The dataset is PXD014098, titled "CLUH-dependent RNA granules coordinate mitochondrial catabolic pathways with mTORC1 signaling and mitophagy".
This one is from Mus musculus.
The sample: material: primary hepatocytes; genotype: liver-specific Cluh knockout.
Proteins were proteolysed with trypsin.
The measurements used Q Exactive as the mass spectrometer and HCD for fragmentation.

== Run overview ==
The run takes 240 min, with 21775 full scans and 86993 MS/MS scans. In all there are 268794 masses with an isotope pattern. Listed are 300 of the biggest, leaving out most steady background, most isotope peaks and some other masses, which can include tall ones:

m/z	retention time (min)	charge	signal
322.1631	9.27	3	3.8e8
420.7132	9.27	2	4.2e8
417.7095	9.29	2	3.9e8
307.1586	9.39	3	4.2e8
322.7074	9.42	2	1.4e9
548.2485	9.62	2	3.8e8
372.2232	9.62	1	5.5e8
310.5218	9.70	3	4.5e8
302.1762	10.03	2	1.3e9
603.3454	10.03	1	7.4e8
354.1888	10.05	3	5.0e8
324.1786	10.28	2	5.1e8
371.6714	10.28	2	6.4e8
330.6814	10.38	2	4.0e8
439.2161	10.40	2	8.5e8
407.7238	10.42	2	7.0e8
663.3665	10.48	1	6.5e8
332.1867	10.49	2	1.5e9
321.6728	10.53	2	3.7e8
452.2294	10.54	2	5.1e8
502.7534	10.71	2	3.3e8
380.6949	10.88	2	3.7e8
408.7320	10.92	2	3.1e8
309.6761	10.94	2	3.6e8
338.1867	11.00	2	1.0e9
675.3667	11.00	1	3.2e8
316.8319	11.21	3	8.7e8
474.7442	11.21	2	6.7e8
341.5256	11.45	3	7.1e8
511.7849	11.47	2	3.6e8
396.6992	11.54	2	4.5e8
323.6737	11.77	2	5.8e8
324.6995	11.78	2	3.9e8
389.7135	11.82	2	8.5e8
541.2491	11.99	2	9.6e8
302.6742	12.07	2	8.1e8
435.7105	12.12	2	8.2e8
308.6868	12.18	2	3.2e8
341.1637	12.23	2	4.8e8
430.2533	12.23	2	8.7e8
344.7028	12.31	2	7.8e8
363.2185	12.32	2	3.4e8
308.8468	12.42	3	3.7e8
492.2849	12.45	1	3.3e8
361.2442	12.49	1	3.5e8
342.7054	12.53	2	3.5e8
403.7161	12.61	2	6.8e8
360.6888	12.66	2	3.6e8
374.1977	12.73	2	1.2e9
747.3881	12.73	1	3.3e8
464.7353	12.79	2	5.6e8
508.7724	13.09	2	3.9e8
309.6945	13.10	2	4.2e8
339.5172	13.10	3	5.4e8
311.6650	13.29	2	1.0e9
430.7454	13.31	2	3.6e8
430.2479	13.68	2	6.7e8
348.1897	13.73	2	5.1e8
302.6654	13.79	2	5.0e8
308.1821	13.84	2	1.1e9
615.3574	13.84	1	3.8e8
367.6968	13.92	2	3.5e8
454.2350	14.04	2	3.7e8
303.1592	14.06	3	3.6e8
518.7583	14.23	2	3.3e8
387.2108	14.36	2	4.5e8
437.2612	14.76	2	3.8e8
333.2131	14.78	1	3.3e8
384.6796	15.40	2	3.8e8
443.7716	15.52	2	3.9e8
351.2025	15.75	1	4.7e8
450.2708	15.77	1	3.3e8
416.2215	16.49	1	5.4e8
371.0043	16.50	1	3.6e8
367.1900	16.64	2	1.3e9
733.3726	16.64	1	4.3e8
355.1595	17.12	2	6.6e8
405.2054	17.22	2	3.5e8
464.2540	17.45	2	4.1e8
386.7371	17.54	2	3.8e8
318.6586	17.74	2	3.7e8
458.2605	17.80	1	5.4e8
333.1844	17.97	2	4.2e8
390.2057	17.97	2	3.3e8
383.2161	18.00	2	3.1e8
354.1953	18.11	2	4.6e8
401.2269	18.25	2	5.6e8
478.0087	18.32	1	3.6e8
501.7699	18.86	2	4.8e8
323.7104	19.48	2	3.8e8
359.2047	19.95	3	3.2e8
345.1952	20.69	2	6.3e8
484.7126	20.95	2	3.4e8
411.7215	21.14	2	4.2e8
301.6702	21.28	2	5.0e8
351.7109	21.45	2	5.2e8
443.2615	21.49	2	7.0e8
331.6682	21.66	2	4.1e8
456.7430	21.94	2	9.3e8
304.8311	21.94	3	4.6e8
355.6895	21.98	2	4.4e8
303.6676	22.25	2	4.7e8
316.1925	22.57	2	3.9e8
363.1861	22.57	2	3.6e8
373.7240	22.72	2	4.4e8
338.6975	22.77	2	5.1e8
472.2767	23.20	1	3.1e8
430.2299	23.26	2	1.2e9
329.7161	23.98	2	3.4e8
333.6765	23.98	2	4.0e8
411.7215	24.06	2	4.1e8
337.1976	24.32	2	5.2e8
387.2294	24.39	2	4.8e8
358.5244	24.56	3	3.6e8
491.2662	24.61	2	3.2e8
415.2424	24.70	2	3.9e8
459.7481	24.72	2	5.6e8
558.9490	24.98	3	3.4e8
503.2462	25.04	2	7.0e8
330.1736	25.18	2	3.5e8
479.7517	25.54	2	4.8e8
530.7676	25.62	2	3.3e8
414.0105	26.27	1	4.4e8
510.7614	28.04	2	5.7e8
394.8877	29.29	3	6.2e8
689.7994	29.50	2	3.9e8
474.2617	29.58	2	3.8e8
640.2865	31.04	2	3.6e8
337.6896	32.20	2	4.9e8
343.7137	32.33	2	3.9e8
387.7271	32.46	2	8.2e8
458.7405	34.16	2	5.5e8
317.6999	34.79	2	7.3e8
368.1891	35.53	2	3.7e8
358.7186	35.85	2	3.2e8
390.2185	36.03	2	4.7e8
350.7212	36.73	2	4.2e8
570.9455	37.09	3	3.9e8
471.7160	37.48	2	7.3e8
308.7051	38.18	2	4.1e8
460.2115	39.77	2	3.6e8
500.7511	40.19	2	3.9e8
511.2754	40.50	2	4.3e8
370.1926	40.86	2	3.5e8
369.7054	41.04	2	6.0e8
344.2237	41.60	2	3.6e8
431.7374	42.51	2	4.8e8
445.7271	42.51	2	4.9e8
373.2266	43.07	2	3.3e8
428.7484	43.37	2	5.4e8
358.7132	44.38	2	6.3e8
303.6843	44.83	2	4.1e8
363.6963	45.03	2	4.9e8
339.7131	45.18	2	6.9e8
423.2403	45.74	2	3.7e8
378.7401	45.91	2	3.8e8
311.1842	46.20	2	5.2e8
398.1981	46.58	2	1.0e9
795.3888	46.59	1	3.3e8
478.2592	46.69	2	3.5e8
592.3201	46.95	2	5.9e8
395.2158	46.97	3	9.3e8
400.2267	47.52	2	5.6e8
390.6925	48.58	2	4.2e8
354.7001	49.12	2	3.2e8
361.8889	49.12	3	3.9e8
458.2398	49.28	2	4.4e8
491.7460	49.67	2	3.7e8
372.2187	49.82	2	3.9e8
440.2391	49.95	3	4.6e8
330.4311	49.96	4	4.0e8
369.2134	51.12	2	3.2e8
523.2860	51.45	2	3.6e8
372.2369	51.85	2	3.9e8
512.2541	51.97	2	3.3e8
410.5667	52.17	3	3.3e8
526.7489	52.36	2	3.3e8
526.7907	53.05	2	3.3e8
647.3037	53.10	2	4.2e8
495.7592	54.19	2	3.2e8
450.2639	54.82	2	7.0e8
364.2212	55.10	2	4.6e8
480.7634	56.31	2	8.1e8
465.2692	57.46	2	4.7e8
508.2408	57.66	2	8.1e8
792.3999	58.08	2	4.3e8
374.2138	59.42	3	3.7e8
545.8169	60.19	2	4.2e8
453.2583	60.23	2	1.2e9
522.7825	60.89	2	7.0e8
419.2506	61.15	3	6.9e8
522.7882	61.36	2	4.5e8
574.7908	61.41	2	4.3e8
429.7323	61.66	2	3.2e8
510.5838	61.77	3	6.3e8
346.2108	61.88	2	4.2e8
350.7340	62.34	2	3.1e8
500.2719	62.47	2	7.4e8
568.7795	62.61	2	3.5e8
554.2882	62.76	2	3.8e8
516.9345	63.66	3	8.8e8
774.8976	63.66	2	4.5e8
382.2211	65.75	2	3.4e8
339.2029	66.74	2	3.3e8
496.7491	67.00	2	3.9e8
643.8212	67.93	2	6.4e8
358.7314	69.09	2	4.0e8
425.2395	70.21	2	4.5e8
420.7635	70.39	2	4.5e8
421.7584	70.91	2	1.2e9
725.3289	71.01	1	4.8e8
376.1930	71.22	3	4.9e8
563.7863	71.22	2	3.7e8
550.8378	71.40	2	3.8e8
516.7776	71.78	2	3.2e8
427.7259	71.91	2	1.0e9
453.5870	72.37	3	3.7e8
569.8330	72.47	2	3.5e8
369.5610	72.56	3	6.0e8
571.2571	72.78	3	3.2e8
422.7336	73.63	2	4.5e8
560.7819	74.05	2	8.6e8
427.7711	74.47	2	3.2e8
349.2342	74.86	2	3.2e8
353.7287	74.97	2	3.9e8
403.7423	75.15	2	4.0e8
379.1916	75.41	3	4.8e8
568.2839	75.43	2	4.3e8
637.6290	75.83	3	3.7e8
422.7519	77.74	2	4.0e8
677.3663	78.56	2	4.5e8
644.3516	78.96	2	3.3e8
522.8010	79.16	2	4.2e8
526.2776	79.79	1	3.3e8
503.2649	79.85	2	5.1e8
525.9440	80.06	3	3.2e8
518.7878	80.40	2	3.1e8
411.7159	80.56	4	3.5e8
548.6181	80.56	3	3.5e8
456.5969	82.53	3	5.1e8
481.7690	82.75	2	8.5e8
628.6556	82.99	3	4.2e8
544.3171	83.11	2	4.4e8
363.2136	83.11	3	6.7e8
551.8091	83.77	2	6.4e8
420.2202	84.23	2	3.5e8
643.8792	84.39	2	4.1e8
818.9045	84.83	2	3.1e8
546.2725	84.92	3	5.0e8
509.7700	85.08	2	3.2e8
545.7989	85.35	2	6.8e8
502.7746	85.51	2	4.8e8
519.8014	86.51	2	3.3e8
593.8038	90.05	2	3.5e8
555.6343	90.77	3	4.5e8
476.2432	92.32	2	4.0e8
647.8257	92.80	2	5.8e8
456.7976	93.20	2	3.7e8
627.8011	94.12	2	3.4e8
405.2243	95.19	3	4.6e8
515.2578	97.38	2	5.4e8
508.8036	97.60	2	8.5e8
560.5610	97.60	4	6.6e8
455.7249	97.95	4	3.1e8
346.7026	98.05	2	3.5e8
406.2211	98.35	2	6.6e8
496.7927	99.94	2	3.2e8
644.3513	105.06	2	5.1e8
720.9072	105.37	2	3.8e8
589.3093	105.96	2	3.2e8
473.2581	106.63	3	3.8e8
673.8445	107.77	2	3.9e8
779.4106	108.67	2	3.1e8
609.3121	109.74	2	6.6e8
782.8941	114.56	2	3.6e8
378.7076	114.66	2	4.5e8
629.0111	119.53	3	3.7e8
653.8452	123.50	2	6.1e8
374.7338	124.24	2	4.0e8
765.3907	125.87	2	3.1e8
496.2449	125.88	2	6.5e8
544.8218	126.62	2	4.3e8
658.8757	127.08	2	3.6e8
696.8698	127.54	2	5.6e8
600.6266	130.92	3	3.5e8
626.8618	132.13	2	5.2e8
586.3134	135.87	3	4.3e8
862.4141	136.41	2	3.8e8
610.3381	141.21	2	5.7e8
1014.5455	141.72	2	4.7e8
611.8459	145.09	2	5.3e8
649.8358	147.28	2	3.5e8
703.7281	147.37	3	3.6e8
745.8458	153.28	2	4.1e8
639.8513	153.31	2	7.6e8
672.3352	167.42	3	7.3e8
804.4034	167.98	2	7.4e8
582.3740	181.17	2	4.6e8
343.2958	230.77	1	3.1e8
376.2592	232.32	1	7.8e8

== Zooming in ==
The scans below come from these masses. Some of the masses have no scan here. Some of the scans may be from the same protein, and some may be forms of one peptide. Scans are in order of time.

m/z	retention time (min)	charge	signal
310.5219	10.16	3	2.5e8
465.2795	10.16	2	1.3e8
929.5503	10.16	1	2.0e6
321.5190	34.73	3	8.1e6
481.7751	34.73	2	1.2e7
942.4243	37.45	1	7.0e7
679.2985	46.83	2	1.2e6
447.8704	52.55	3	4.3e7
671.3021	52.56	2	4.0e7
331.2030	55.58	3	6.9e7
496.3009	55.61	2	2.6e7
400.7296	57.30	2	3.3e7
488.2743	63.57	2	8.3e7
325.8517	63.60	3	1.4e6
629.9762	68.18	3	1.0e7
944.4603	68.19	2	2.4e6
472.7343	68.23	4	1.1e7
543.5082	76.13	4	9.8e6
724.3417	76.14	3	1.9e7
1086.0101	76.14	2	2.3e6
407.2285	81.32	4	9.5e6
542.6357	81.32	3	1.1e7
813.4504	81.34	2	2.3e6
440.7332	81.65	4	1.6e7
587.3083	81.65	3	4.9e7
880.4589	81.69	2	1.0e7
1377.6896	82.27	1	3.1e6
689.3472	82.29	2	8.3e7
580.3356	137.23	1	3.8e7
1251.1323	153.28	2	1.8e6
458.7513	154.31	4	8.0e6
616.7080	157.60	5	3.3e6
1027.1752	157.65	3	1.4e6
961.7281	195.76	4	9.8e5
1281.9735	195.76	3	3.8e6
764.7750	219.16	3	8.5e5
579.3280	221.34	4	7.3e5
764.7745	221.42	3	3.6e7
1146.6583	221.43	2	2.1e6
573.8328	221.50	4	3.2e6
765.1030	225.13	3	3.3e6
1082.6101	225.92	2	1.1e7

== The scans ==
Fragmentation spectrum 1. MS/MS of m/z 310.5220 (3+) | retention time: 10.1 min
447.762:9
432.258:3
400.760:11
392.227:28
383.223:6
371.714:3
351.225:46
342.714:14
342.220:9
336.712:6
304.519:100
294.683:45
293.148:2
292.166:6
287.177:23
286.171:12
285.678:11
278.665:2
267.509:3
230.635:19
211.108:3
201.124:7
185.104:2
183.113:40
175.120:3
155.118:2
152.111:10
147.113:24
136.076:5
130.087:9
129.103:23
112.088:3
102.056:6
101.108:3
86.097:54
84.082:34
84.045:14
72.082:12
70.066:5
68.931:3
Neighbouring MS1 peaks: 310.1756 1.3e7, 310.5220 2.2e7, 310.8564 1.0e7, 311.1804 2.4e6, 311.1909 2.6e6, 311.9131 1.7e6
Call: EVIRERK (confidence 0.99)
Peak labels: 72.08 (immonium V), 84.05 (immonium E-18), 84.08 (immonium K-17), 86.10 (immonium L/I), 101.11 (immonium K), 102.06 (a1), 112.09 (immonium R-17), 129.10 (y1-18), 130.09 (y1-17), 147.11 (y1), 152.11 (y2(2+)), 201.12 (a2), 211.11 (b2-18), 267.51 (y6(3+)), 285.68 (y4-18(2+)), 286.17 (y4-17(2+)), 294.68 (y4(2+)), 304.52 (prec-18(3+)), 342.22 (y5-18(2+)), 342.71 (y5-17(2+)), 351.23 (y5(2+)), 383.22 (b6-18(2+)), 392.23 (b6(2+)), 400.76 (y6(2+)), 432.26 (y3)

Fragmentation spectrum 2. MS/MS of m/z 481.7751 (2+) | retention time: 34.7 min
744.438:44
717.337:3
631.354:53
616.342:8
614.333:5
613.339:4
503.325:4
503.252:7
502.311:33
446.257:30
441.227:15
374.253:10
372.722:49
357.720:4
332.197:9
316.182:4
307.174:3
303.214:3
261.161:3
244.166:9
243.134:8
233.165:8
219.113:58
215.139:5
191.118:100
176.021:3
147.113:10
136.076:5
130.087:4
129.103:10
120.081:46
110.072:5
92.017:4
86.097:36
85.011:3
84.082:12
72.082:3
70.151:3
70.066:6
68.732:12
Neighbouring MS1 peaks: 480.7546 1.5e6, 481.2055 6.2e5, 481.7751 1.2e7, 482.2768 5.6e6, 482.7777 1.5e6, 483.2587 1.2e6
Call: AFLEQARK (confidence 0.99)
Peak labels: 84.08 (immonium K-17), 86.10 (immonium L/I), 120.08 (immonium F), 129.10 (y1-18), 130.09 (y1-17), 147.11 (y1), 191.12 (a2), 215.14 (internal-LE-28), 219.11 (b2), 233.17 (internal-FL-28), 243.13 (internal-LE), 261.16 (internal-FL), 303.21 (y2), 307.17 (y5-18(2+)), 316.18 (y5(2+)), 332.20 (b3), 372.72 (y6(2+)), 374.25 (y3), 446.26 (y7(2+)), 502.31 (y4), 613.34 (y5-18), 614.33 (y5-17), 631.35 (y5), 744.44 (y6)

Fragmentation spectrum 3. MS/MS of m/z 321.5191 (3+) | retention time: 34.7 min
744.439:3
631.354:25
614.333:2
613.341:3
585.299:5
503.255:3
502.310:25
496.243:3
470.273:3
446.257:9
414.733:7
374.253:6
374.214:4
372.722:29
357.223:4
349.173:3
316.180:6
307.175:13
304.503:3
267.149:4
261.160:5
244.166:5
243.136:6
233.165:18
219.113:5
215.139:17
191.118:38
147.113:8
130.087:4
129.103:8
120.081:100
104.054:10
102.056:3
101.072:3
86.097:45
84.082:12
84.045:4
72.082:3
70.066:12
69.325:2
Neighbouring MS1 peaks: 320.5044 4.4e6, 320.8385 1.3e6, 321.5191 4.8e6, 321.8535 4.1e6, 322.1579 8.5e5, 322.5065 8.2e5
Same neutral mass as scan 2, at another charge and at about the same time. The peaks in common include scan 2's y1, y3, y4, y5, y5(2+), y6, y6(2+) and y7(2+).
Call: AFLEQARK (confidence 0.99)
Peak labels: 84.05 (immonium E-18), 84.08 (immonium K-17), 86.10 (immonium L/I), 101.07 (immonium Q), 102.06 (immonium E), 120.08 (immonium F), 129.10 (y1-18), 130.09 (y1-17), 147.11 (y1), 191.12 (a2), 215.14 (internal-LE-28), 219.11 (b2), 233.17 (internal-FL-28), 243.14 (internal-LE), 261.16 (internal-FL), 307.18 (y5-18(2+)), 316.18 (y5(2+)), 357.22 (y3-17), 372.72 (y6(2+)), 374.25 (y3), 446.26 (y7(2+)), 502.31 (y4), 613.34 (y5-18), 614.33 (y5-17), 631.35 (y5), 744.44 (y6)

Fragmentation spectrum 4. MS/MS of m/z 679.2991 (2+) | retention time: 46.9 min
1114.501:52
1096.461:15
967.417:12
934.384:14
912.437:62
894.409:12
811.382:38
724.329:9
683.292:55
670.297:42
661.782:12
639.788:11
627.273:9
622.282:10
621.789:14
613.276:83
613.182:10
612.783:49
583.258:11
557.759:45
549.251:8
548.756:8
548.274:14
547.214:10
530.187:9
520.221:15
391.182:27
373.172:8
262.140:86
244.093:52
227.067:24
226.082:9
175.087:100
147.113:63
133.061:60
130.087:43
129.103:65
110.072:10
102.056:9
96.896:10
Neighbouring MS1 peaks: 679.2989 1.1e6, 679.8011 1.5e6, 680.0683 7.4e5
Call: DQW[+15.9949]TKYEEDK (confidence 0.90)
Peak labels: 102.06 (immonium E), 129.10 (y1-18), 130.09 (y1-17), 147.11 (y1), 226.08 (b2-18), 227.07 (b2-17), 244.09 (b2), 262.14 (y2), 373.17 (y3-18), 391.18 (y3), 520.22 (y4), 530.19 (b4-17), 547.21 (b4), 548.76 (y8-18(2+)), 549.25 (y8-17(2+)), 557.76 (y8(2+)), 612.78 (y9-18(2+)), 613.28 (y9-17(2+)), 621.79 (y9(2+)), 670.30 (prec-18(2+)), 683.29 (y5), 811.38 (y6), 894.41 (y7-18), 912.44 (y7), 967.42 (b7), 1096.46 (b8), 1114.50 (y8)

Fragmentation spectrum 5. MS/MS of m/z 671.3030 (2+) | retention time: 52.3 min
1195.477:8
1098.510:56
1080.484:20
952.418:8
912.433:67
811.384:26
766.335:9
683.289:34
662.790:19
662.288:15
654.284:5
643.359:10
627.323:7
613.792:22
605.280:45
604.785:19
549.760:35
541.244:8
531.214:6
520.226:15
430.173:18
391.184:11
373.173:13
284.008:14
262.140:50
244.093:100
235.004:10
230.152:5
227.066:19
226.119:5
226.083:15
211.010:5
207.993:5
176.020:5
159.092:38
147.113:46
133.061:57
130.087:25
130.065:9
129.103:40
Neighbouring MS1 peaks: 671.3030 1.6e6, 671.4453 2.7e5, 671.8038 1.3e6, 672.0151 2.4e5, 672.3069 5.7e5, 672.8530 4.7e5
Against scan 4, the neutral mass is about 15.99 Da lighter. Shared peaks include scan 4's b2, y1, y2, y3, y4, y5, y6 and y7. Moved by the same mass, divided by the ion's charge: that scan's y8 to 1098.51, y8(2+) to 549.76, y9(2+) to 613.79.
Call: DQWTKYEEDK (confidence 0.99)
Peak labels: 129.10 (y1-18), 130.09 (y1-17), 147.11 (y1), 159.09 (immonium W), 226.08 (b2-18), 227.07 (b2-17), 230.15 (internal-TK), 244.09 (b2), 262.14 (y2), 373.17 (y3-18), 391.18 (y3), 430.17 (b3), 520.23 (y4), 541.24 (y8-17(2+)), 549.76 (y8(2+)), 604.79 (y9-18(2+)), 605.28 (y9-17(2+)), 613.79 (y9(2+)), 662.79 (prec-17(2+)), 683.29 (y5), 811.38 (y6), 912.43 (y7), 1098.51 (y8)

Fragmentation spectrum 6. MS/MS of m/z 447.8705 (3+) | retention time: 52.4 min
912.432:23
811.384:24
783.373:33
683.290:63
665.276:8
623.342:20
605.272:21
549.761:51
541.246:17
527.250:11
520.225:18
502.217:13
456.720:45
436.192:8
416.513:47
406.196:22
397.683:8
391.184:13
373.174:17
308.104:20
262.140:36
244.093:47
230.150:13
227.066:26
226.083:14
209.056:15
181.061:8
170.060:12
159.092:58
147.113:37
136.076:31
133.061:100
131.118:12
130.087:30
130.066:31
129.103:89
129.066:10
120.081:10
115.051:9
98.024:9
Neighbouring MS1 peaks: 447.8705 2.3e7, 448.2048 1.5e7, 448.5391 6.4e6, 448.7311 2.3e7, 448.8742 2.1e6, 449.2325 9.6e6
Same neutral mass as scan 5, in a different charge state and at about the same time. Recurring here: scan 5's y1, y2, y3, y4, y5, y6, y7 and y8(2+).
Call: DQWTKYEEDK (confidence 0.99)
Peak labels: 129.10 (y1-18), 130.09 (y1-17), 136.08 (immonium Y), 147.11 (y1), 159.09 (immonium W), 226.08 (b2-18), 227.07 (b2-17), 230.15 (internal-TK), 244.09 (b2), 262.14 (y2), 373.17 (y3-18), 391.18 (y3), 397.68 (y6-17(2+)), 406.20 (y6(2+)), 456.72 (y7(2+)), 502.22 (y4-18), 520.23 (y4), 541.25 (y8-17(2+)), 549.76 (y8(2+)), 605.27 (y9-17(2+)), 665.28 (y5-18), 683.29 (y5), 811.38 (y6), 912.43 (y7)

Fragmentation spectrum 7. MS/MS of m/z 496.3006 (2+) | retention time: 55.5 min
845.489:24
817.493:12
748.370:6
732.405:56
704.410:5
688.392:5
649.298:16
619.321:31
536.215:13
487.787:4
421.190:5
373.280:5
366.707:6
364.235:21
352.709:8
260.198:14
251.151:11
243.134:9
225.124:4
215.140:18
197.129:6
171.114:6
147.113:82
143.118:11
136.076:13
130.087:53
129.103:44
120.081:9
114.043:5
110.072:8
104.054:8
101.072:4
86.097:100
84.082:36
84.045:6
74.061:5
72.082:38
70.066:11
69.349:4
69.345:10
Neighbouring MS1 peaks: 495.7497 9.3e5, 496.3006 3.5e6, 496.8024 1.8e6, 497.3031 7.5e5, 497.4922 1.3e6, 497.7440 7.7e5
Call: VARYELIK (confidence 0.95)
Peak labels: 72.08 (immonium V), 84.05 (immonium E-18), 84.08 (immonium K-17), 86.10 (immonium L/I), 129.10 (y1-18), 130.09 (y1-17), 136.08 (immonium Y), 143.12 (a2), 147.11 (y1), 171.11 (b2), 260.20 (y2), 366.71 (b6(2+)), 373.28 (y3), 487.79 (prec-17(2+)), 619.32 (b5), 704.41 (a6), 732.41 (b6), 817.49 (a7), 845.49 (b7)
Probable co-eluting peptide: ELVLDNC[+57.0215]K (2+), giving 243.13 (b2), 421.19 (y3), 536.22 (y4), 649.30 (y5), 748.37 (y6)

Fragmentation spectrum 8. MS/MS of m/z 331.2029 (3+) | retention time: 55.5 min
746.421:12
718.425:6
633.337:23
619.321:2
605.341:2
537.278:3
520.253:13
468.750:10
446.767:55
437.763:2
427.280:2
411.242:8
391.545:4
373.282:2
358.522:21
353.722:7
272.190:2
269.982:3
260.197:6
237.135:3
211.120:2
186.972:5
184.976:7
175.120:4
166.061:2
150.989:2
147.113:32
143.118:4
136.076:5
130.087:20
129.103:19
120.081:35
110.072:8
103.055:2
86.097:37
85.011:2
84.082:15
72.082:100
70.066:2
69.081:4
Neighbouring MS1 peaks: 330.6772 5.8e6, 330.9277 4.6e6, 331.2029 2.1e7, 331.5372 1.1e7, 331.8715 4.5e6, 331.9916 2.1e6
The same neutral mass as scan 7, at another charge and at about the same time. The peaks in common include that scan's b5, y1, y2 and y3.
Call: VARYELIK (confidence 0.99)
Peak labels: 72.08 (immonium V), 84.08 (immonium K-17), 86.10 (immonium L/I), 129.10 (y1-18), 130.09 (y1-17), 136.08 (immonium Y), 143.12 (a2), 147.11 (y1), 260.20 (y2), 373.28 (y3), 437.76 (y7-18(2+)), 446.77 (y7(2+)), 520.25 (internal-ARYE), 619.32 (b5)

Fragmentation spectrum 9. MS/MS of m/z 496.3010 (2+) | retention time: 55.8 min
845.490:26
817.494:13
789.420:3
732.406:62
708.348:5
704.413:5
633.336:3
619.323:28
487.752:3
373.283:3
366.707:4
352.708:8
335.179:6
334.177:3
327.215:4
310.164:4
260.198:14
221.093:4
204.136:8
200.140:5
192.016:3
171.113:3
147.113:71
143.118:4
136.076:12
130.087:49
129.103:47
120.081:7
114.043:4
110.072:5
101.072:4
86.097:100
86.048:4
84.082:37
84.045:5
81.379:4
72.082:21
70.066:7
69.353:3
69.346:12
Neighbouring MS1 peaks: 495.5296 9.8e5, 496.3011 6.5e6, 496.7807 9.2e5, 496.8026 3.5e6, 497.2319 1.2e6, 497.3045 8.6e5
The same neutral mass as scan 8, at another charge and at about the same time. Shared peaks include scan 8's b5, y1, y2 and y3.
Call: VARYELIK (confidence 0.90)
Peak labels: 72.08 (immonium V), 84.05 (immonium E-18), 84.08 (immonium K-17), 86.10 (immonium L/I), 129.10 (y1-18), 130.09 (y1-17), 136.08 (immonium Y), 143.12 (a2), 147.11 (y1), 171.11 (b2), 260.20 (y2), 310.16 (b5(2+)), 327.22 (b3), 366.71 (b6(2+)), 373.28 (y3), 619.32 (b5), 704.41 (a6), 732.41 (b6), 817.49 (a7), 845.49 (b7)

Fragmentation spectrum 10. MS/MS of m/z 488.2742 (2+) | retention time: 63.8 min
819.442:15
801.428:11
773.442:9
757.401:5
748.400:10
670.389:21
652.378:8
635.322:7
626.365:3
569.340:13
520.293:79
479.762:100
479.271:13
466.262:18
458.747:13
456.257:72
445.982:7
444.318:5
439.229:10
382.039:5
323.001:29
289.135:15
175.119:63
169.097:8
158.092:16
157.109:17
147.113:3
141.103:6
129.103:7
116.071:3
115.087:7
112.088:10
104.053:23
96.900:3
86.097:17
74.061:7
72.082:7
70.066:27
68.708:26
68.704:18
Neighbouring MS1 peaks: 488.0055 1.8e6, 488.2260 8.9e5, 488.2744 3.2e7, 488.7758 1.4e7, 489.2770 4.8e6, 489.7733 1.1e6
Call: RALDLTMR (confidence 0.99)
Peak labels: 74.06 (immonium T), 86.10 (immonium L/I), 104.05 (immonium M), 112.09 (immonium R-17), 157.11 (y1-18), 158.09 (y1-17), 175.12 (y1), 289.14 (y2-17), 439.23 (b4-17), 456.26 (b4), 479.27 (prec-18(2+)), 479.76 (prec-17(2+)), 520.29 (y4), 569.34 (b5), 635.32 (y5), 652.38 (b6-18), 670.39 (b6), 748.40 (y6), 801.43 (b7), 819.44 (y7)

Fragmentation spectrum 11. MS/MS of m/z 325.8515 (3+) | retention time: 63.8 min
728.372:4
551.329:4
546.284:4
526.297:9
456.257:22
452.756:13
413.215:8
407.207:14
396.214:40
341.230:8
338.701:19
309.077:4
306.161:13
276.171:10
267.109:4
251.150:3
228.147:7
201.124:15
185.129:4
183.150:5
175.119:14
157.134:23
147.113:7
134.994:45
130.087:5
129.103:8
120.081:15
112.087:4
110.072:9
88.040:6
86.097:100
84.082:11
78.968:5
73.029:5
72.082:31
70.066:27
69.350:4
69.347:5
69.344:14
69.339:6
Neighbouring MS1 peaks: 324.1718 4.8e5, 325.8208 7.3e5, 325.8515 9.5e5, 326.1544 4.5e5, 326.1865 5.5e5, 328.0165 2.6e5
Call: RALDLTMR (confidence 0.99)
Peak labels: 86.10 (immonium L/I), 88.04 (immonium D), 112.09 (immonium R-17), 175.12 (y1), 228.15 (b2), 276.17 (b5-18(2+)), 306.16 (y2), 341.23 (b3), 407.21 (y3), 456.26 (b4), 551.33 (b5-18)

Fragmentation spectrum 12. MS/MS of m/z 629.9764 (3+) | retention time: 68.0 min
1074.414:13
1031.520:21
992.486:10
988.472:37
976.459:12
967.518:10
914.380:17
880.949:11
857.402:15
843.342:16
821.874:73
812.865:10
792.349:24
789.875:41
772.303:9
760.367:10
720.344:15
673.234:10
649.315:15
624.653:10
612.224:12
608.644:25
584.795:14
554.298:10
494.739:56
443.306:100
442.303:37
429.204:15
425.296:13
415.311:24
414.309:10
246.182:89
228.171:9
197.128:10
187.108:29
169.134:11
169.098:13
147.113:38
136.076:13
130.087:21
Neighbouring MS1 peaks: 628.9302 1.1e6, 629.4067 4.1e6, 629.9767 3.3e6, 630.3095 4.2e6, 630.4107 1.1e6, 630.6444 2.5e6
Call: LGLM[+15.9949]RDDTLHETEDVK (confidence 0.90)
Peak labels: 130.09 (y1-17), 147.11 (y1), 228.17 (y2-18), 246.18 (y2), 429.20 (y7(2+)), 584.80 (b10(2+)), 608.64 (prec-64(3+)), 649.32 (b11(2+)), 720.34 (y6), 812.87 (b14-18(2+)), 821.87 (b14(2+)), 857.40 (y7), 967.52 (b9-64), 1031.52 (b9)

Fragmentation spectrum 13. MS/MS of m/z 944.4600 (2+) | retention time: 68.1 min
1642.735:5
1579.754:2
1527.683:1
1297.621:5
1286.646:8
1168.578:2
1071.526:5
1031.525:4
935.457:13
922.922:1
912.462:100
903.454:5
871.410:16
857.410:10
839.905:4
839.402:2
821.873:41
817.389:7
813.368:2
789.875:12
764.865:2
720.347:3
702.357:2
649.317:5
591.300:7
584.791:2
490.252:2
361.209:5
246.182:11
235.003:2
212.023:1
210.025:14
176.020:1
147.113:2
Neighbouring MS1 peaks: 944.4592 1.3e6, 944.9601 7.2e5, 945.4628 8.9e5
Same neutral mass as scan 12, in a different charge state and at about the same time. Shared peaks include scan 12's b9, b10(2+), b11(2+), b14(2+), y1, y2, y6 and y7.
Call: LGLM[+15.9949]RDDTLHETEDVK (confidence 0.99)
Peak labels: 147.11 (y1), 246.18 (y2), 361.21 (y3), 490.25 (y4), 584.79 (b10(2+)), 591.30 (y5), 649.32 (b11(2+)), 702.36 (b6), 720.35 (y6), 813.37 (b14-17(2+)), 817.39 (b7), 821.87 (b14(2+)), 839.40 (y7-18), 857.41 (y7), 871.41 (b15(2+)), 912.46 (prec-64(2+)), 935.46 (prec-18(2+)), 1031.53 (b9), 1071.53 (y9), 1168.58 (b10), 1297.62 (b11), 1642.74 (b14)

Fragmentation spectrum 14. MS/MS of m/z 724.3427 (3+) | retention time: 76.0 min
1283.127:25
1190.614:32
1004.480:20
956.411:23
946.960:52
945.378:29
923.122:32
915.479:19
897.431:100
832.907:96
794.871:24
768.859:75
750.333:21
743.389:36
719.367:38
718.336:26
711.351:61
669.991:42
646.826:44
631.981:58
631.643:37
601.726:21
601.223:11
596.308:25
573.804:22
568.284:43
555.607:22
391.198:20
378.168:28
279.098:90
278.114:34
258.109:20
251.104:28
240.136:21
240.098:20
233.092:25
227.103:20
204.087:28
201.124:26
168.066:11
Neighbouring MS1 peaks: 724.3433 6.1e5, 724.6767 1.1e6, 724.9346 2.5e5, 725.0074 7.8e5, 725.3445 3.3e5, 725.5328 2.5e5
Call: YDVEKDEPVRDANGYC[+57.0215]IK (confidence 0.99)
Peak labels: 227.10 (internal-EP), 251.10 (a2), 279.10 (b2), 378.17 (b3), 631.64 (y16(3+)), 631.98 (y16(3+) isotope), 646.83 (y11(2+)), 669.99 (y17(3+)), 711.35 (y12(2+)), 718.34 (prec-18(3+)), 750.33 (b6), 768.86 (y13(2+)), 794.87 (b14(2+)), 832.91 (y14(2+)), 897.43 (y15(2+)), 946.96 (y16(2+)), 956.41 (b16(2+)), 1004.48 (y17(2+))

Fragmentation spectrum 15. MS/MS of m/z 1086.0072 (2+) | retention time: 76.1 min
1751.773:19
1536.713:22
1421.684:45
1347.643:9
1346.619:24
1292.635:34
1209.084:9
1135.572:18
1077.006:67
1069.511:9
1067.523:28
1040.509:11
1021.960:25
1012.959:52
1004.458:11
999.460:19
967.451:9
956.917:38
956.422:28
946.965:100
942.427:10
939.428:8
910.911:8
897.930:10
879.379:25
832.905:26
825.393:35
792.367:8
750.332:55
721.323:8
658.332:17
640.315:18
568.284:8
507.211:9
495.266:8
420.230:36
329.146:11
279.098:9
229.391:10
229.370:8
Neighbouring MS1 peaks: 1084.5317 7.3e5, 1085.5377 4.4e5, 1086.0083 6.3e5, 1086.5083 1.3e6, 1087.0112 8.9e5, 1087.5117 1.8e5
Same neutral mass as scan 14, in a different charge state and at about the same time. Shared peaks include that scan's b2, b6, b16(2+), y14(2+), y16(2+) and y17(2+).
Call: YDVEKDEPVRDANGYC[+57.0215]IK (confidence 0.98)
Peak labels: 279.10 (b2), 420.23 (y3), 507.21 (b4), 640.32 (y5), 750.33 (b6), 825.39 (y7), 832.91 (y14(2+)), 879.38 (b7), 946.97 (y16(2+)), 956.42 (b16(2+)), 956.92 (b16(2+) isotope), 1004.46 (y17(2+)), 1012.96 (b17(2+)), 1077.01 (prec-18(2+)), 1292.64 (y11), 1346.62 (b11), 1421.68 (y12), 1536.71 (y13), 1751.77 (b15)

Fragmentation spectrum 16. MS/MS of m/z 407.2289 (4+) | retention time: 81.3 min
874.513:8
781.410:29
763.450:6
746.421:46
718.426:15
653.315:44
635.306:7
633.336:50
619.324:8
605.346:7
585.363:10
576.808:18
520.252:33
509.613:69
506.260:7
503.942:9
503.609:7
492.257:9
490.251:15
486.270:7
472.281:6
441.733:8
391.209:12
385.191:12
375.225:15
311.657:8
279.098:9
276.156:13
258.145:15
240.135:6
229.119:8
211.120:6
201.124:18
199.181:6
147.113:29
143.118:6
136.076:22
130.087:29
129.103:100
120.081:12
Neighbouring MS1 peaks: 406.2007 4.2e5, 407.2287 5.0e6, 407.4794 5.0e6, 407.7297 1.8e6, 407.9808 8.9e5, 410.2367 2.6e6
Call: VARYELIKYDVEK (confidence 0.99)
Peak labels: 129.10 (y1-18), 130.09 (y1-17), 136.08 (immonium Y), 143.12 (a2), 147.11 (y1), 201.12 (internal-VE-28), 229.12 (internal-VE), 258.15 (y2-18), 276.16 (y2), 279.10 (internal-YD), 375.23 (y3), 391.21 (y6(2+)), 490.25 (y4), 506.26 (internal-KYDV), 509.61 (y12(3+)), 520.25 (internal-ARYE), 619.32 (b5), 635.31 (y5-18), 653.32 (y5), 781.41 (y6)

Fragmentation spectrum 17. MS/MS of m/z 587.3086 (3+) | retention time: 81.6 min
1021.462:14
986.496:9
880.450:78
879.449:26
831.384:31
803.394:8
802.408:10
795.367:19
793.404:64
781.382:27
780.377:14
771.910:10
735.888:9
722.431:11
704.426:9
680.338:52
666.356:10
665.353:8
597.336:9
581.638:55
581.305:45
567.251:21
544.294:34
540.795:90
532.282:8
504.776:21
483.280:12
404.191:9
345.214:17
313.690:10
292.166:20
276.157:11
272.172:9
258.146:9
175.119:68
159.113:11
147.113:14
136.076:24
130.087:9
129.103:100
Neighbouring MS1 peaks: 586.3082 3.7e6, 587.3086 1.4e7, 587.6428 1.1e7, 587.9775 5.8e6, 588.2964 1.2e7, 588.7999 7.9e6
Call: EAIRRLPEDLYNDR (confidence 0.99)
Peak labels: 136.08 (immonium Y), 175.12 (y1), 313.69 (b5(2+)), 404.19 (y3), 483.28 (b8(2+)), 532.28 (b9-17(2+)), 540.80 (b9(2+)), 544.29 (y13(3+)), 567.25 (y4), 581.31 (prec-18(3+)), 581.64 (prec-17(3+)), 597.34 (b10(2+)), 680.34 (y5), 722.43 (b6-17), 735.89 (b12(2+)), 771.91 (y12-17(2+)), 793.40 (b13(2+)), 795.37 (y6), 1021.46 (y8)

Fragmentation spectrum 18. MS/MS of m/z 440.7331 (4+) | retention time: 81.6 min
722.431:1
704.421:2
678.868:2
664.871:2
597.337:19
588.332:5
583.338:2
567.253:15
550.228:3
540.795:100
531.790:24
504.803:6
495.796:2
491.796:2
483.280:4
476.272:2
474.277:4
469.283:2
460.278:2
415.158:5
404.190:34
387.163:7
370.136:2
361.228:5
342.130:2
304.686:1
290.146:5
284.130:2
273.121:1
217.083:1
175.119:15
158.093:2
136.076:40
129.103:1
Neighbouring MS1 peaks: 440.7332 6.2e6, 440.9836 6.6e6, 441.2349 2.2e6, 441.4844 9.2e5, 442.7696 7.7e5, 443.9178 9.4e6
Same neutral mass as scan 17, in a different charge state and at about the same time. The peaks in common include that scan's b8(2+), b9(2+), b10(2+), y1, y3 and y4.
Call: EAIRRLPEDLYNDR (confidence 0.90)
Peak labels: 136.08 (immonium Y), 158.09 (y1-17), 175.12 (y1), 273.12 (y2-17), 284.13 (y4(2+)), 290.15 (y2), 304.69 (b5-18(2+)), 342.13 (internal-PED), 361.23 (b6-18(2+)), 387.16 (y3-17), 404.19 (y3), 474.28 (b8-18(2+)), 483.28 (b8(2+)), 531.79 (b9-18(2+)), 540.80 (b9(2+)), 550.23 (y4-17), 567.25 (y4), 588.33 (b10-18(2+)), 597.34 (b10(2+)), 678.87 (b11(2+)), 722.43 (b6-17)

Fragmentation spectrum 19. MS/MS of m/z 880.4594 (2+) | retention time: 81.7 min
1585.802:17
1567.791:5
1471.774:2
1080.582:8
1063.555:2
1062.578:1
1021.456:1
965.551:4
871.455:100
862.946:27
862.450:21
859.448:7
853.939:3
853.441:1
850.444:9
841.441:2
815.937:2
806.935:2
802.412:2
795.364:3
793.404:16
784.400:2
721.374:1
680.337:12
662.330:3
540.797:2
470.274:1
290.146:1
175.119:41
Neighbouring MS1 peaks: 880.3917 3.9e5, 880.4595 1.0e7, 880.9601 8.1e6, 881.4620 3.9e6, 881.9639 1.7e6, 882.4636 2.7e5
The same neutral mass as scan 17, in a different charge state and at about the same time. Recurring here: that scan's b9(2+), b13(2+), y1, y5, y6 and y8.
Call: EAIRRLPEDLYNDR (confidence 0.99)
Peak labels: 175.12 (y1), 290.15 (y2), 470.27 (b4), 540.80 (b9(2+)), 662.33 (y5-18), 680.34 (y5), 784.40 (b13-18(2+)), 793.40 (b13(2+)), 795.36 (y6), 806.94 (y13-18(2+)), 815.94 (y13(2+)), 871.46 (prec-18(2+)), 965.55 (b8), 1021.46 (y8), 1062.58 (b9-18), 1063.56 (b9-17), 1080.58 (b9), 1567.79 (b13-18), 1585.80 (b13)

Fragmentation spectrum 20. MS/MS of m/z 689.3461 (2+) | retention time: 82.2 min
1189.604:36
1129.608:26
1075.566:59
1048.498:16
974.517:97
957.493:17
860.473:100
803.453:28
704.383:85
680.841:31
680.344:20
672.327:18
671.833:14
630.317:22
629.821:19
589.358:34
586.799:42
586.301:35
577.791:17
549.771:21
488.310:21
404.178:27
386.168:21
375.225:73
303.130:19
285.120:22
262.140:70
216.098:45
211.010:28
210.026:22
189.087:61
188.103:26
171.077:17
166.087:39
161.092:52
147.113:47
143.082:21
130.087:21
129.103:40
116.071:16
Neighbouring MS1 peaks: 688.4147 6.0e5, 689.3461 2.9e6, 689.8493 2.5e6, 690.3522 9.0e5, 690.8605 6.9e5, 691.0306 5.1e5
Call: TSNTNGVDTILDK (confidence 0.99)
Peak labels: 129.10 (y1-18), 130.09 (y1-17), 147.11 (y1), 161.09 (a2), 171.08 (b2-18), 188.10 (internal-NT-28), 189.09 (b2), 216.10 (internal-NT), 262.14 (y2), 285.12 (b3-18), 303.13 (b3), 375.23 (y3), 386.17 (b4-18), 404.18 (b4), 488.31 (y4), 586.30 (y11-18(2+)), 586.80 (y11-17(2+)), 589.36 (y5), 629.82 (y12-18(2+)), 630.32 (y12-18(2+) isotope), 680.34 (prec-18(2+)), 680.84 (prec-17(2+)), 704.38 (y6), 803.45 (y7), 860.47 (y8), 957.49 (y9-17), 974.52 (y9), 1075.57 (y10), 1189.60 (y11)

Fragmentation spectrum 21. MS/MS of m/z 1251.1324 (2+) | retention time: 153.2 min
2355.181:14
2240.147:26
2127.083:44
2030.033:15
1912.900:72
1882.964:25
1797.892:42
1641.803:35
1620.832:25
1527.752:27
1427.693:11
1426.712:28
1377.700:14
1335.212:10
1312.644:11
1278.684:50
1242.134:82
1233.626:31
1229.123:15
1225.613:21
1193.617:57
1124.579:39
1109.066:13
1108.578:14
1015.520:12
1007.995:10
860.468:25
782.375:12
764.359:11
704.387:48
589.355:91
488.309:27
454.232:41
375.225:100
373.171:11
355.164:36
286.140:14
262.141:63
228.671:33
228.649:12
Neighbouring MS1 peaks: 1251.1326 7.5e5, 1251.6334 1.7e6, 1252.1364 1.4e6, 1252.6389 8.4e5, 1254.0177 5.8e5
Against scan 20, the neutral mass is about 1123.57 Da heavier. Recurring here: that scan's y2, y3, y4, y5, y6 and y8. Shifted by that mass: that scan's b2 to 1312.64 (b12 here), b3 to 1426.71 (b13 here), b4 to 1527.75 (b14 here).
Call: DAVSVFYVSRTSNTNGVDTILDK (confidence 0.99)
Peak labels: 262.14 (y2), 286.14 (b3), 355.16 (b4-18), 373.17 (b4), 375.23 (y3), 454.23 (b5-18), 488.31 (y4), 589.36 (y5), 704.39 (y6), 764.36 (b7-18), 782.38 (b7), 860.47 (y8), 1015.52 (y18(2+)), 1108.58 (y20(2+)), 1124.58 (b10), 1193.62 (y22(2+)), 1225.61 (b11), 1242.13 (prec-18(2+)), 1312.64 (b12), 1377.70 (y13), 1426.71 (b13), 1527.75 (b14), 1620.83 (y15), 1641.80 (b15), 1797.89 (b17), 1882.96 (y17), 1912.90 (b18), 2030.03 (y18), 2127.08 (b20), 2240.15 (b21), 2355.18 (b22)

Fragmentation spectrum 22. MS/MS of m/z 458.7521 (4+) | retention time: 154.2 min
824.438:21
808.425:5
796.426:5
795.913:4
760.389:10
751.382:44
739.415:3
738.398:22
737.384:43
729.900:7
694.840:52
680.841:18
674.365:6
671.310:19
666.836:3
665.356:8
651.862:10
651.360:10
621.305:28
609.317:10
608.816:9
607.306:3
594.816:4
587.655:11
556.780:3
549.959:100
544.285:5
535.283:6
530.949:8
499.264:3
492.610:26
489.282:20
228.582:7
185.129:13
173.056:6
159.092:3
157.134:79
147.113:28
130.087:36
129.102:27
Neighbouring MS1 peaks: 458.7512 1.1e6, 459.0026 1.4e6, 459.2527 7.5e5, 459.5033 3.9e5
Call: ALGN[+0.9840]GLRGDVWREFIK (confidence 0.75); anything else (confidence 0.25)
Peak labels: 129.10 (y1-18), 130.09 (y1-17), 147.11 (y1), 157.13 (a2), 159.09 (immonium W), 173.06 (internal-GN[+0.9840]), 185.13 (b2), 489.28 (y7(2+)), 492.61 (y12(3+)), 530.95 (y13(3+)), 549.96 (y14(3+)), 587.66 (y15(3+)), 729.90 (y12-17(2+)), 738.40 (y12(2+)), 795.91 (y13(2+)), 824.44 (y14(2+))

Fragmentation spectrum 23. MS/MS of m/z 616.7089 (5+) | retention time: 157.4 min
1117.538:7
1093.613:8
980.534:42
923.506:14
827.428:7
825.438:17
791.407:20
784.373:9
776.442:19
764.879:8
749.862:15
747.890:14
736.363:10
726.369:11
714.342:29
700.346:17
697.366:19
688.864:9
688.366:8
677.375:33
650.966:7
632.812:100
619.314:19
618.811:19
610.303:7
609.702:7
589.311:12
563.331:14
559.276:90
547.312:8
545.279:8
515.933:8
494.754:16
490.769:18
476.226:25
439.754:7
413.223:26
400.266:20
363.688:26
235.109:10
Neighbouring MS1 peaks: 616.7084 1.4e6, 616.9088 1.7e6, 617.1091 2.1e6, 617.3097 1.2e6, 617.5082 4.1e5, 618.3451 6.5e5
Call: RFGDIHVYEFYASTEGNIGFVNYPRK (confidence 0.99)
Peak labels: 235.11 (internal-YA), 363.69 (b6(2+)), 400.27 (y3), 413.22 (b7(2+)), 476.23 (b4), 490.77 (y8(2+)), 494.75 (b8(2+)), 547.31 (y9(2+)), 559.28 (b9(2+)), 563.33 (y4), 589.31 (b5), 632.81 (b10(2+)), 677.38 (y5), 688.37 (y12-18(2+)), 688.86 (y12-18(2+) isotope), 697.37 (y12(2+)), 714.34 (b11(2+)), 726.37 (b6), 747.89 (y13(2+)), 749.86 (b12(2+)), 776.44 (y6), 784.37 (b13-18(2+)), 791.41 (y14(2+)), 825.44 (b7), 923.51 (y7), 980.53 (y8), 1093.61 (y9), 1117.54 (b9)

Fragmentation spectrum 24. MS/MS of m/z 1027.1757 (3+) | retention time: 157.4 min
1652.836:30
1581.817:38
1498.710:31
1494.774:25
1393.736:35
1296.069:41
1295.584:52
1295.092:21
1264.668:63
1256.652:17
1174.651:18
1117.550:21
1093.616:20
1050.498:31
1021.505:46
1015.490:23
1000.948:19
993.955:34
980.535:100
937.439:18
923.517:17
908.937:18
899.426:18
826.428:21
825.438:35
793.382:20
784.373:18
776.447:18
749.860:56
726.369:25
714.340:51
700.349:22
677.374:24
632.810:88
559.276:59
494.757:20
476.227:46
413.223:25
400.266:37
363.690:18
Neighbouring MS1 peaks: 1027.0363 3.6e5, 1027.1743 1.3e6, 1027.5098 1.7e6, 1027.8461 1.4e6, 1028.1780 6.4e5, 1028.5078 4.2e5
The same neutral mass as scan 23, in a different charge state and at about the same time. The peaks in common include that scan's b11(2+), b12(2+), y3, y5, y6, y7, y8 and y9.
Call: RFGDIHVYEFYASTEGNIGFVNYPRK (confidence 0.99)
Peak labels: 363.69 (b6(2+)), 400.27 (y3), 413.22 (b7(2+)), 476.23 (b4), 494.76 (b8(2+)), 559.28 (b9(2+)), 632.81 (b10(2+)), 677.37 (y5), 714.34 (b11(2+)), 726.37 (b6), 749.86 (b12(2+)), 776.45 (y6), 784.37 (b13-18(2+)), 793.38 (b13(2+)), 825.44 (b7), 899.43 (b15-18(2+)), 923.52 (y7), 980.54 (y8), 993.96 (b17(2+)), 1021.51 (prec-17(3+)), 1050.50 (b18(2+)), 1093.62 (y9), 1117.55 (b9), 1264.67 (y11), 1393.74 (y12), 1494.77 (y13), 1498.71 (b12), 1581.82 (y14), 1652.84 (y15)

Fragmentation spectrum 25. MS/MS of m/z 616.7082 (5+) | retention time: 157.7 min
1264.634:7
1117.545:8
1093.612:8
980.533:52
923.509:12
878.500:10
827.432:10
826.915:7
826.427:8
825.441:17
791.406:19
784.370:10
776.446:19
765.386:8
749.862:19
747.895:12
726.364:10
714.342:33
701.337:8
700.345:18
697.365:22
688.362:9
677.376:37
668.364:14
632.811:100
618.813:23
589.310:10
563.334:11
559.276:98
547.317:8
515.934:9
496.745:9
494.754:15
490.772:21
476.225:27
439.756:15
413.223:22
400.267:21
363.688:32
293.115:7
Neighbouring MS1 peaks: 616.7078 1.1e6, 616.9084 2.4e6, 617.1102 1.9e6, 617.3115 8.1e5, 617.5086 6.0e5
The same neutral mass as scan 24, in a different charge state and at about the same time. Recurring here: that scan's b11(2+), b12(2+), y3, y5, y6, y7, y8 and y9.
Call: RFGDIHVYEFYASTEGNIGFVNYPRK (confidence 0.99)
Peak labels: 293.12 (internal-YE), 363.69 (b6(2+)), 400.27 (y3), 413.22 (b7(2+)), 476.23 (b4), 490.77 (y8(2+)), 494.75 (b8(2+)), 547.32 (y9(2+)), 559.28 (b9(2+)), 563.33 (y4), 589.31 (b5), 632.81 (b10(2+)), 677.38 (y5), 688.36 (y12-18(2+)), 697.37 (y12(2+)), 714.34 (b11(2+)), 726.36 (b6), 747.90 (y13(2+)), 749.86 (b12(2+)), 776.45 (y6), 784.37 (b13-18(2+)), 791.41 (y14(2+)), 825.44 (b7), 826.92 (y15(2+)), 923.51 (y7), 980.53 (y8), 1093.61 (y9), 1117.55 (b9)

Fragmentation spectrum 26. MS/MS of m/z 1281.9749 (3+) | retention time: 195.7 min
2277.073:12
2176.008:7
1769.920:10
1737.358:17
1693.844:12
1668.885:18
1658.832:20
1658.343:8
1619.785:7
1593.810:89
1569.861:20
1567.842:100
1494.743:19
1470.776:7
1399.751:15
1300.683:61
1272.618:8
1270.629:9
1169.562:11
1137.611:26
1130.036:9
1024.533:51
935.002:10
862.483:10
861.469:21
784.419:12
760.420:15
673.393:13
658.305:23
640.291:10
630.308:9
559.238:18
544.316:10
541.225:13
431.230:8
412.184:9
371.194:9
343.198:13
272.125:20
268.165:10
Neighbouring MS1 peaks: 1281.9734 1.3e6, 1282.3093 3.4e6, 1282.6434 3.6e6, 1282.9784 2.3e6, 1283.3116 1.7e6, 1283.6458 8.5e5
Call: VDGVSAEPTPESWRSEVTFTTPAVYIYTSGTTGLPK (confidence 0.90)
Peak labels: 268.17 (internal-PAV), 272.13 (b3), 343.20 (a4), 371.19 (b4), 431.23 (internal-PAVY), 544.32 (internal-PAVYI), 630.31 (a7), 640.29 (b7-18), 658.31 (b7), 673.39 (y7), 760.42 (y8), 784.42 (y15(2+)), 861.47 (y9), 1024.53 (y10), 1130.04 (b21-18(2+)), 1137.61 (y11), 1272.62 (b24(2+)), 1300.68 (y12), 1399.75 (y13), 1470.78 (y14), 1494.74 (y27(2+)), 1567.84 (y15), 1593.81 (y29(2+)), 1658.34 (y30(2+)), 1658.83 (y30(2+) isotope), 1668.89 (y16), 1693.84 (y31(2+)), 1737.36 (y32(2+)), 1769.92 (y17), 2176.01 (b20), 2277.07 (b21)

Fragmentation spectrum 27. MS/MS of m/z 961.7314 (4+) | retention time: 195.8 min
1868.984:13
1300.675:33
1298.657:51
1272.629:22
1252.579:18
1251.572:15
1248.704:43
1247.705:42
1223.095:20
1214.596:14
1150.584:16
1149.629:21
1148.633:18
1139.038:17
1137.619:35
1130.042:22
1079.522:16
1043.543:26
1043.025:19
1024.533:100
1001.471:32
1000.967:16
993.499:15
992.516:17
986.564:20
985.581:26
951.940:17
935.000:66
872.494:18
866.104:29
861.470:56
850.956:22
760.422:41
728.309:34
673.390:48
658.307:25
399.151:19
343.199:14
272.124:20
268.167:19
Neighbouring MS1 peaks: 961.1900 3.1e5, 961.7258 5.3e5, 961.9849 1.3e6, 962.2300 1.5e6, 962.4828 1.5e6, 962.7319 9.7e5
Same neutral mass as scan 26, in a different charge state and at about the same time. The peaks in common include that scan's b7, b24(2+), y7, y8, y9, y10, y11 and y12.
Call: VDGVSAEPTPESWRSEVTFTTPAVYIYTSGTTGLPK (confidence 0.90)
Peak labels: 268.17 (internal-PAV), 272.12 (b3), 658.31 (b7), 673.39 (y7), 760.42 (y8), 861.47 (y9), 1024.53 (y10), 1079.52 (b20-18(2+)), 1130.04 (b21-18(2+)), 1137.62 (y11), 1139.04 (b21(2+)), 1223.10 (b23(2+)), 1272.63 (b24(2+)), 1300.68 (y12)

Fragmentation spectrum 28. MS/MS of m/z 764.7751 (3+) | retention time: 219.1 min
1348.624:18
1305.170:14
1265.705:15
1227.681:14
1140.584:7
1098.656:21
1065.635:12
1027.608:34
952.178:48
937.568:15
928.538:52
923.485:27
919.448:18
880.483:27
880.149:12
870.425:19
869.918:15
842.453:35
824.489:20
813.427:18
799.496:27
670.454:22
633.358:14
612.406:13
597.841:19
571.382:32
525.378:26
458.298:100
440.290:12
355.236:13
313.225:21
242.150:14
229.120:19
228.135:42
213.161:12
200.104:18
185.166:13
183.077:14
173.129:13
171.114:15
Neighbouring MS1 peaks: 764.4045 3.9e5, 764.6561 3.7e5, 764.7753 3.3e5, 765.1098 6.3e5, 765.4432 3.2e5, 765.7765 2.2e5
Call: KVLLASPDLQEAVEEVLPTLK (confidence 0.99)
Peak labels: 171.11 (internal-AV), 185.17 (internal-VL-28), 213.16 (internal-VL), 229.12 (internal-DL), 242.15 (internal-LQ), 355.24 (b7(2+)), 440.29 (y4-18), 458.30 (y4), 525.38 (b5), 571.38 (y5), 597.84 (b11(2+)), 612.41 (b6), 633.36 (b12(2+)), 670.45 (y6), 799.50 (y7), 824.49 (b8), 928.54 (y8), 937.57 (b9), 1027.61 (y9), 1065.64 (b10), 1098.66 (y10), 1227.68 (y11), 1265.71 (b12)

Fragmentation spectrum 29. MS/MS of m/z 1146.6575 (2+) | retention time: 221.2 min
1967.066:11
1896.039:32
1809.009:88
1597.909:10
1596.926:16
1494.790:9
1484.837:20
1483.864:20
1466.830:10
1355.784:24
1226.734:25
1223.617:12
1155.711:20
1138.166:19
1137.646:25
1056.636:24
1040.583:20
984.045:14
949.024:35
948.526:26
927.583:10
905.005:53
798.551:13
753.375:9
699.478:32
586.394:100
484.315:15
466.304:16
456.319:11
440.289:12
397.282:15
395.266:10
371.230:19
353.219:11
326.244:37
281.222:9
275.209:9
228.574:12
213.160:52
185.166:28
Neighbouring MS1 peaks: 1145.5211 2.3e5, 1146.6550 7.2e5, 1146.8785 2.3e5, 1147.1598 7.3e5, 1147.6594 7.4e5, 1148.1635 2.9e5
Call: VLLASPDLQEAVEEVLPTLKK (confidence 0.99)
Peak labels: 185.17 (a2), 213.16 (b2), 275.21 (y2), 326.24 (b3), 397.28 (b4), 440.29 (internal-PTLK), 456.32 (a5), 466.30 (b5-18), 484.32 (b5), 586.39 (y5), 699.48 (y6), 798.55 (y7), 905.01 (y16(2+)), 927.58 (y8), 948.53 (y17(2+)), 949.02 (y17(2+) isotope), 984.05 (y18(2+)), 1040.58 (y19(2+)), 1056.64 (y9), 1137.65 (prec-18(2+)), 1155.71 (y10), 1226.73 (y11), 1355.78 (y12), 1466.83 (y13-17), 1494.79 (b14), 1596.93 (y14), 1809.01 (y16), 1896.04 (y17), 1967.07 (y18)

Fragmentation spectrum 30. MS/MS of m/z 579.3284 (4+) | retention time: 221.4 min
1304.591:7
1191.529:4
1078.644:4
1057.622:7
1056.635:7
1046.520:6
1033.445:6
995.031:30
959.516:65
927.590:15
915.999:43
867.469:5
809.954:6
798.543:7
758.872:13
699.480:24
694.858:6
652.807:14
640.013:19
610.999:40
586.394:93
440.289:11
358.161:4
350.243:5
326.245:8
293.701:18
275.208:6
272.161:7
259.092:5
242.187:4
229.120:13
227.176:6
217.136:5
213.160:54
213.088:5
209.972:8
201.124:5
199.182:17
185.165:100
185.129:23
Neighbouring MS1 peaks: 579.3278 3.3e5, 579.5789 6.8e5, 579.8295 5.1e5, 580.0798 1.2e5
Compared with scan 29, this peptide measures about 21.98 Da heavier. Recurring here: scan 29's b2, b3, y2, y5, y6, y7, y8 and y9. Shifted by that mass, divided by the ion's charge: that scan's y16(2+) to 916.00, y17(2+) to 959.52, y18(2+) to 995.03.
Call: VLLASPDLQEAVEEVLPTLKK + a sodium ion in place of a proton (+21.982 Da) (site open) (confidence 0.90)
Peak labels: 185.13 (internal-LA), 185.17 (a2), 199.18 (internal-LL-28), 201.12 (internal-DL-28), 213.09 (internal-PD), 213.16 (b2), 227.18 (internal-LL), 229.12 (internal-DL), 242.19 (internal-LK), 259.09 (internal-EE), 272.16 (internal-LAS), 275.21 (y2), 293.70 (y5(2+)), 326.25 (b3), 350.24 (y6(2+)), 358.16 (internal-VEE), 440.29 (internal-PTLK), 586.39 (y5), 611.00 (y16(3+)), 640.01 (y17(3+)), 699.48 (y6), 798.54 (y7), 809.95 (y14(2+)), 867.47 (y15(2+)), 916.00 (y16(2+)), 927.59 (y8), 959.52 (y17(2+)), 995.03 (y18(2+)), 1056.64 (y9)

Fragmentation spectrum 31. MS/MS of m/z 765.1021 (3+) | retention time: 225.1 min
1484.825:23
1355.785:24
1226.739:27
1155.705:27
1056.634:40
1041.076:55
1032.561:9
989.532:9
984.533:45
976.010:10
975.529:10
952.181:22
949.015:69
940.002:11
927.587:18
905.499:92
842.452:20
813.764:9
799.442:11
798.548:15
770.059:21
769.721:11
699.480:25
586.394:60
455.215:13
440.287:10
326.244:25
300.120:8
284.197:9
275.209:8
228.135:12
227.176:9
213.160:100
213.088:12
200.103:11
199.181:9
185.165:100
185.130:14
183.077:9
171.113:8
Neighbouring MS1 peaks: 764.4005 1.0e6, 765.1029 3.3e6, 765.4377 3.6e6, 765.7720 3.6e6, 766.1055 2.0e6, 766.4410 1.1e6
Against scan 29, the neutral mass is about 0.98 Da heavier. Shared peaks include that scan's y5, y6, y7, y8, y9, y10, y11 and y12. Shifted by that mass, divided by the ion's charge: scan 29's y16(2+) to 905.50, y17(2+) to 949.02, y18(2+) to 984.53, y19(2+) to 1041.08.
Call: VLLASPDLQ[+0.9840]EAVEEVLPTLKK (confidence 0.98)
Peak labels: 171.11 (internal-AV), 185.13 (internal-LA), 185.17 (a2), 199.18 (internal-LL-28), 213.09 (internal-PD), 213.16 (b2), 227.18 (internal-LL), 275.21 (y2), 300.12 (internal-SPD), 326.24 (b3), 440.29 (internal-PTLK), 455.22 (internal-PDLQ[+0.9840]), 586.39 (y5), 699.48 (y6), 798.55 (y7), 905.50 (y16(2+)), 927.59 (y8), 940.00 (y17-18(2+)), 949.02 (y17(2+)), 975.53 (y18-18(2+)), 984.53 (y18(2+)), 1032.56 (y19-17(2+)), 1041.08 (y19(2+)), 1056.63 (y9), 1155.71 (y10), 1226.74 (y11), 1355.79 (y12), 1484.83 (y13)

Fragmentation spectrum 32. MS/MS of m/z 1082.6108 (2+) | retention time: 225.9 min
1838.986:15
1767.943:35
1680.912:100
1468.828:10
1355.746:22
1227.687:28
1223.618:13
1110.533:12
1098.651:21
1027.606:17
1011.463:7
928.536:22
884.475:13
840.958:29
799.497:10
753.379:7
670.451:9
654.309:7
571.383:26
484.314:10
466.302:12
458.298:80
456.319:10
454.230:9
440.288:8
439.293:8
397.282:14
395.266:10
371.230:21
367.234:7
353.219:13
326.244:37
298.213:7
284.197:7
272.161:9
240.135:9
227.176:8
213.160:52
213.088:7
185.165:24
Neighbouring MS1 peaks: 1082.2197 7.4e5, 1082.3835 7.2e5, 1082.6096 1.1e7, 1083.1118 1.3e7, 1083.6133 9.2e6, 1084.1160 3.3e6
Compared with scan 29, this peptide measures about 128.09 Da lighter. The peaks in common include that scan's b2, b3, b4 and b5. Shifted by that mass: that scan's y5 to 458.30 (y4 here), y6 to 571.38 (y5 here), y7 to 670.45 (y6 here), y8 to 799.50 (y7 here), y9 to 928.54 (y8 here).
Call: VLLASPDLQEAVEEVLPTLK (confidence 0.99)
Peak labels: 185.17 (a2), 213.09 (internal-PD), 213.16 (b2), 227.18 (internal-LL), 272.16 (internal-LAS), 298.21 (internal-LLA), 326.24 (b3), 397.28 (b4), 440.29 (y4-18), 454.23 (internal-PDLQ), 456.32 (a5), 458.30 (y4), 466.30 (b5-18), 484.31 (b5), 571.38 (y5), 654.31 (internal-PDLQEA), 670.45 (y6), 799.50 (y7), 840.96 (y15(2+)), 884.48 (y16(2+)), 928.54 (y8), 1027.61 (y9), 1098.65 (y10), 1227.69 (y11), 1355.75 (y12), 1468.83 (y13), 1680.91 (y15), 1767.94 (y16), 1838.99 (y17)

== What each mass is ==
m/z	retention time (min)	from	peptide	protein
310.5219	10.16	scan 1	EVIRERK	Uqcrb
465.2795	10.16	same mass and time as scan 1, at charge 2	EVIRERK	Uqcrb
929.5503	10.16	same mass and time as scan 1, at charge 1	EVIRERK	Uqcrb
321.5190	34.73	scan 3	AFLEQARK	Slc27a2
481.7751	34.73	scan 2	AFLEQARK	Slc27a2
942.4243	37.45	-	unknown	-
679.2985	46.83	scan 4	DQW[+15.9949]TKYEEDK	Uqcrb
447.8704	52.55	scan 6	DQWTKYEEDK	Uqcrb
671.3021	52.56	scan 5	DQWTKYEEDK	Uqcrb
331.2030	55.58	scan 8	VARYELIK	Slc27a2
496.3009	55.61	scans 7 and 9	VARYELIK	Slc27a2
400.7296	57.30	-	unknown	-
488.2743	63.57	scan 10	RALDLTMR	Uqcrb
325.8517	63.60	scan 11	RALDLTMR	Uqcrb
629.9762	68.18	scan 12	LGLM[+15.9949]RDDTLHETEDVK	Uqcrb
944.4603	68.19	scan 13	LGLM[+15.9949]RDDTLHETEDVK	Uqcrb
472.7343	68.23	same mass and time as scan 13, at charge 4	LGLM[+15.9949]RDDTLHETEDVK	Uqcrb
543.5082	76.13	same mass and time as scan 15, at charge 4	YDVEKDEPVRDANGYC[+57.0215]IK	Slc27a2
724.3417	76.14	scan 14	YDVEKDEPVRDANGYC[+57.0215]IK	Slc27a2
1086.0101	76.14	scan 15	YDVEKDEPVRDANGYC[+57.0215]IK	Slc27a2
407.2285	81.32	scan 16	VARYELIKYDVEK	Slc27a2
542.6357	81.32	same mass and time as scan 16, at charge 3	VARYELIKYDVEK	Slc27a2
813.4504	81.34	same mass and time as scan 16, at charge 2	VARYELIKYDVEK	Slc27a2
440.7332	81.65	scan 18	EAIRRLPEDLYNDR	Uqcrb
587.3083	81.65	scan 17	EAIRRLPEDLYNDR	Uqcrb
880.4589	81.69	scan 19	EAIRRLPEDLYNDR	Uqcrb
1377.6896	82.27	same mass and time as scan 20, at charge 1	TSNTNGVDTILDK	Slc27a2
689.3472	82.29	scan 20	TSNTNGVDTILDK	Slc27a2
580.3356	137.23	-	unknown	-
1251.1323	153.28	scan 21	DAVSVFYVSRTSNTNGVDTILDK	Slc27a2
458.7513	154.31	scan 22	ALGN[+0.9840]GLRGDVWREFIK (uncertain)	Slc27a2, if the peptide is right
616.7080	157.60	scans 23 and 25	RFGDIHVYEFYASTEGNIGFVNYPRK	Slc27a2
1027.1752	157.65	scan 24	RFGDIHVYEFYASTEGNIGFVNYPRK	Slc27a2
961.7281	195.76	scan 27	VDGVSAEPTPESWRSEVTFTTPAVYIYTSGTTGLPK	Slc27a2
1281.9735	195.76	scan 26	VDGVSAEPTPESWRSEVTFTTPAVYIYTSGTTGLPK	Slc27a2
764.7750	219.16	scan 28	KVLLASPDLQEAVEEVLPTLK	Slc27a2
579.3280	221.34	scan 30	VLLASPDLQEAVEEVLPTLKK with a sodium ion in place of a proton (+21.982 Da) (unlocalised)	Slc27a2
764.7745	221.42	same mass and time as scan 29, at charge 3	VLLASPDLQEAVEEVLPTLKK	Slc27a2
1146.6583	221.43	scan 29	VLLASPDLQEAVEEVLPTLKK	Slc27a2
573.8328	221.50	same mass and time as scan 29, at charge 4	VLLASPDLQEAVEEVLPTLKK	Slc27a2
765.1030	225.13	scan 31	VLLASPDLQ[+0.9840]EAVEEVLPTLKK	Slc27a2
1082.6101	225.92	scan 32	VLLASPDLQEAVEEVLPTLK	Slc27a2

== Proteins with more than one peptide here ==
- Scans 1, 4, 5, 6, 10, 11, 12, 13, 17, 18 and 19: 5 peptides of Cytochrome b-c1 complex subunit 7 (Uqcrb, Q9D855). These scans cover residues 30-59, 65-72, 79-88 and 97-103 of its 111 residues.
- Scans 2, 3, 7, 8, 9, 14, 15, 16, 20, 21, 23, 24, 25, 26, 27, 28, 29, 30, 31 and 32: 11 peptides of Long-chain fatty acid transport protein 2 (Slc27a2, O35488). These scans cover residues 58-65, 153-233, 352-377 and 391-416 of its 620 residues. Scan 22 may belong here too.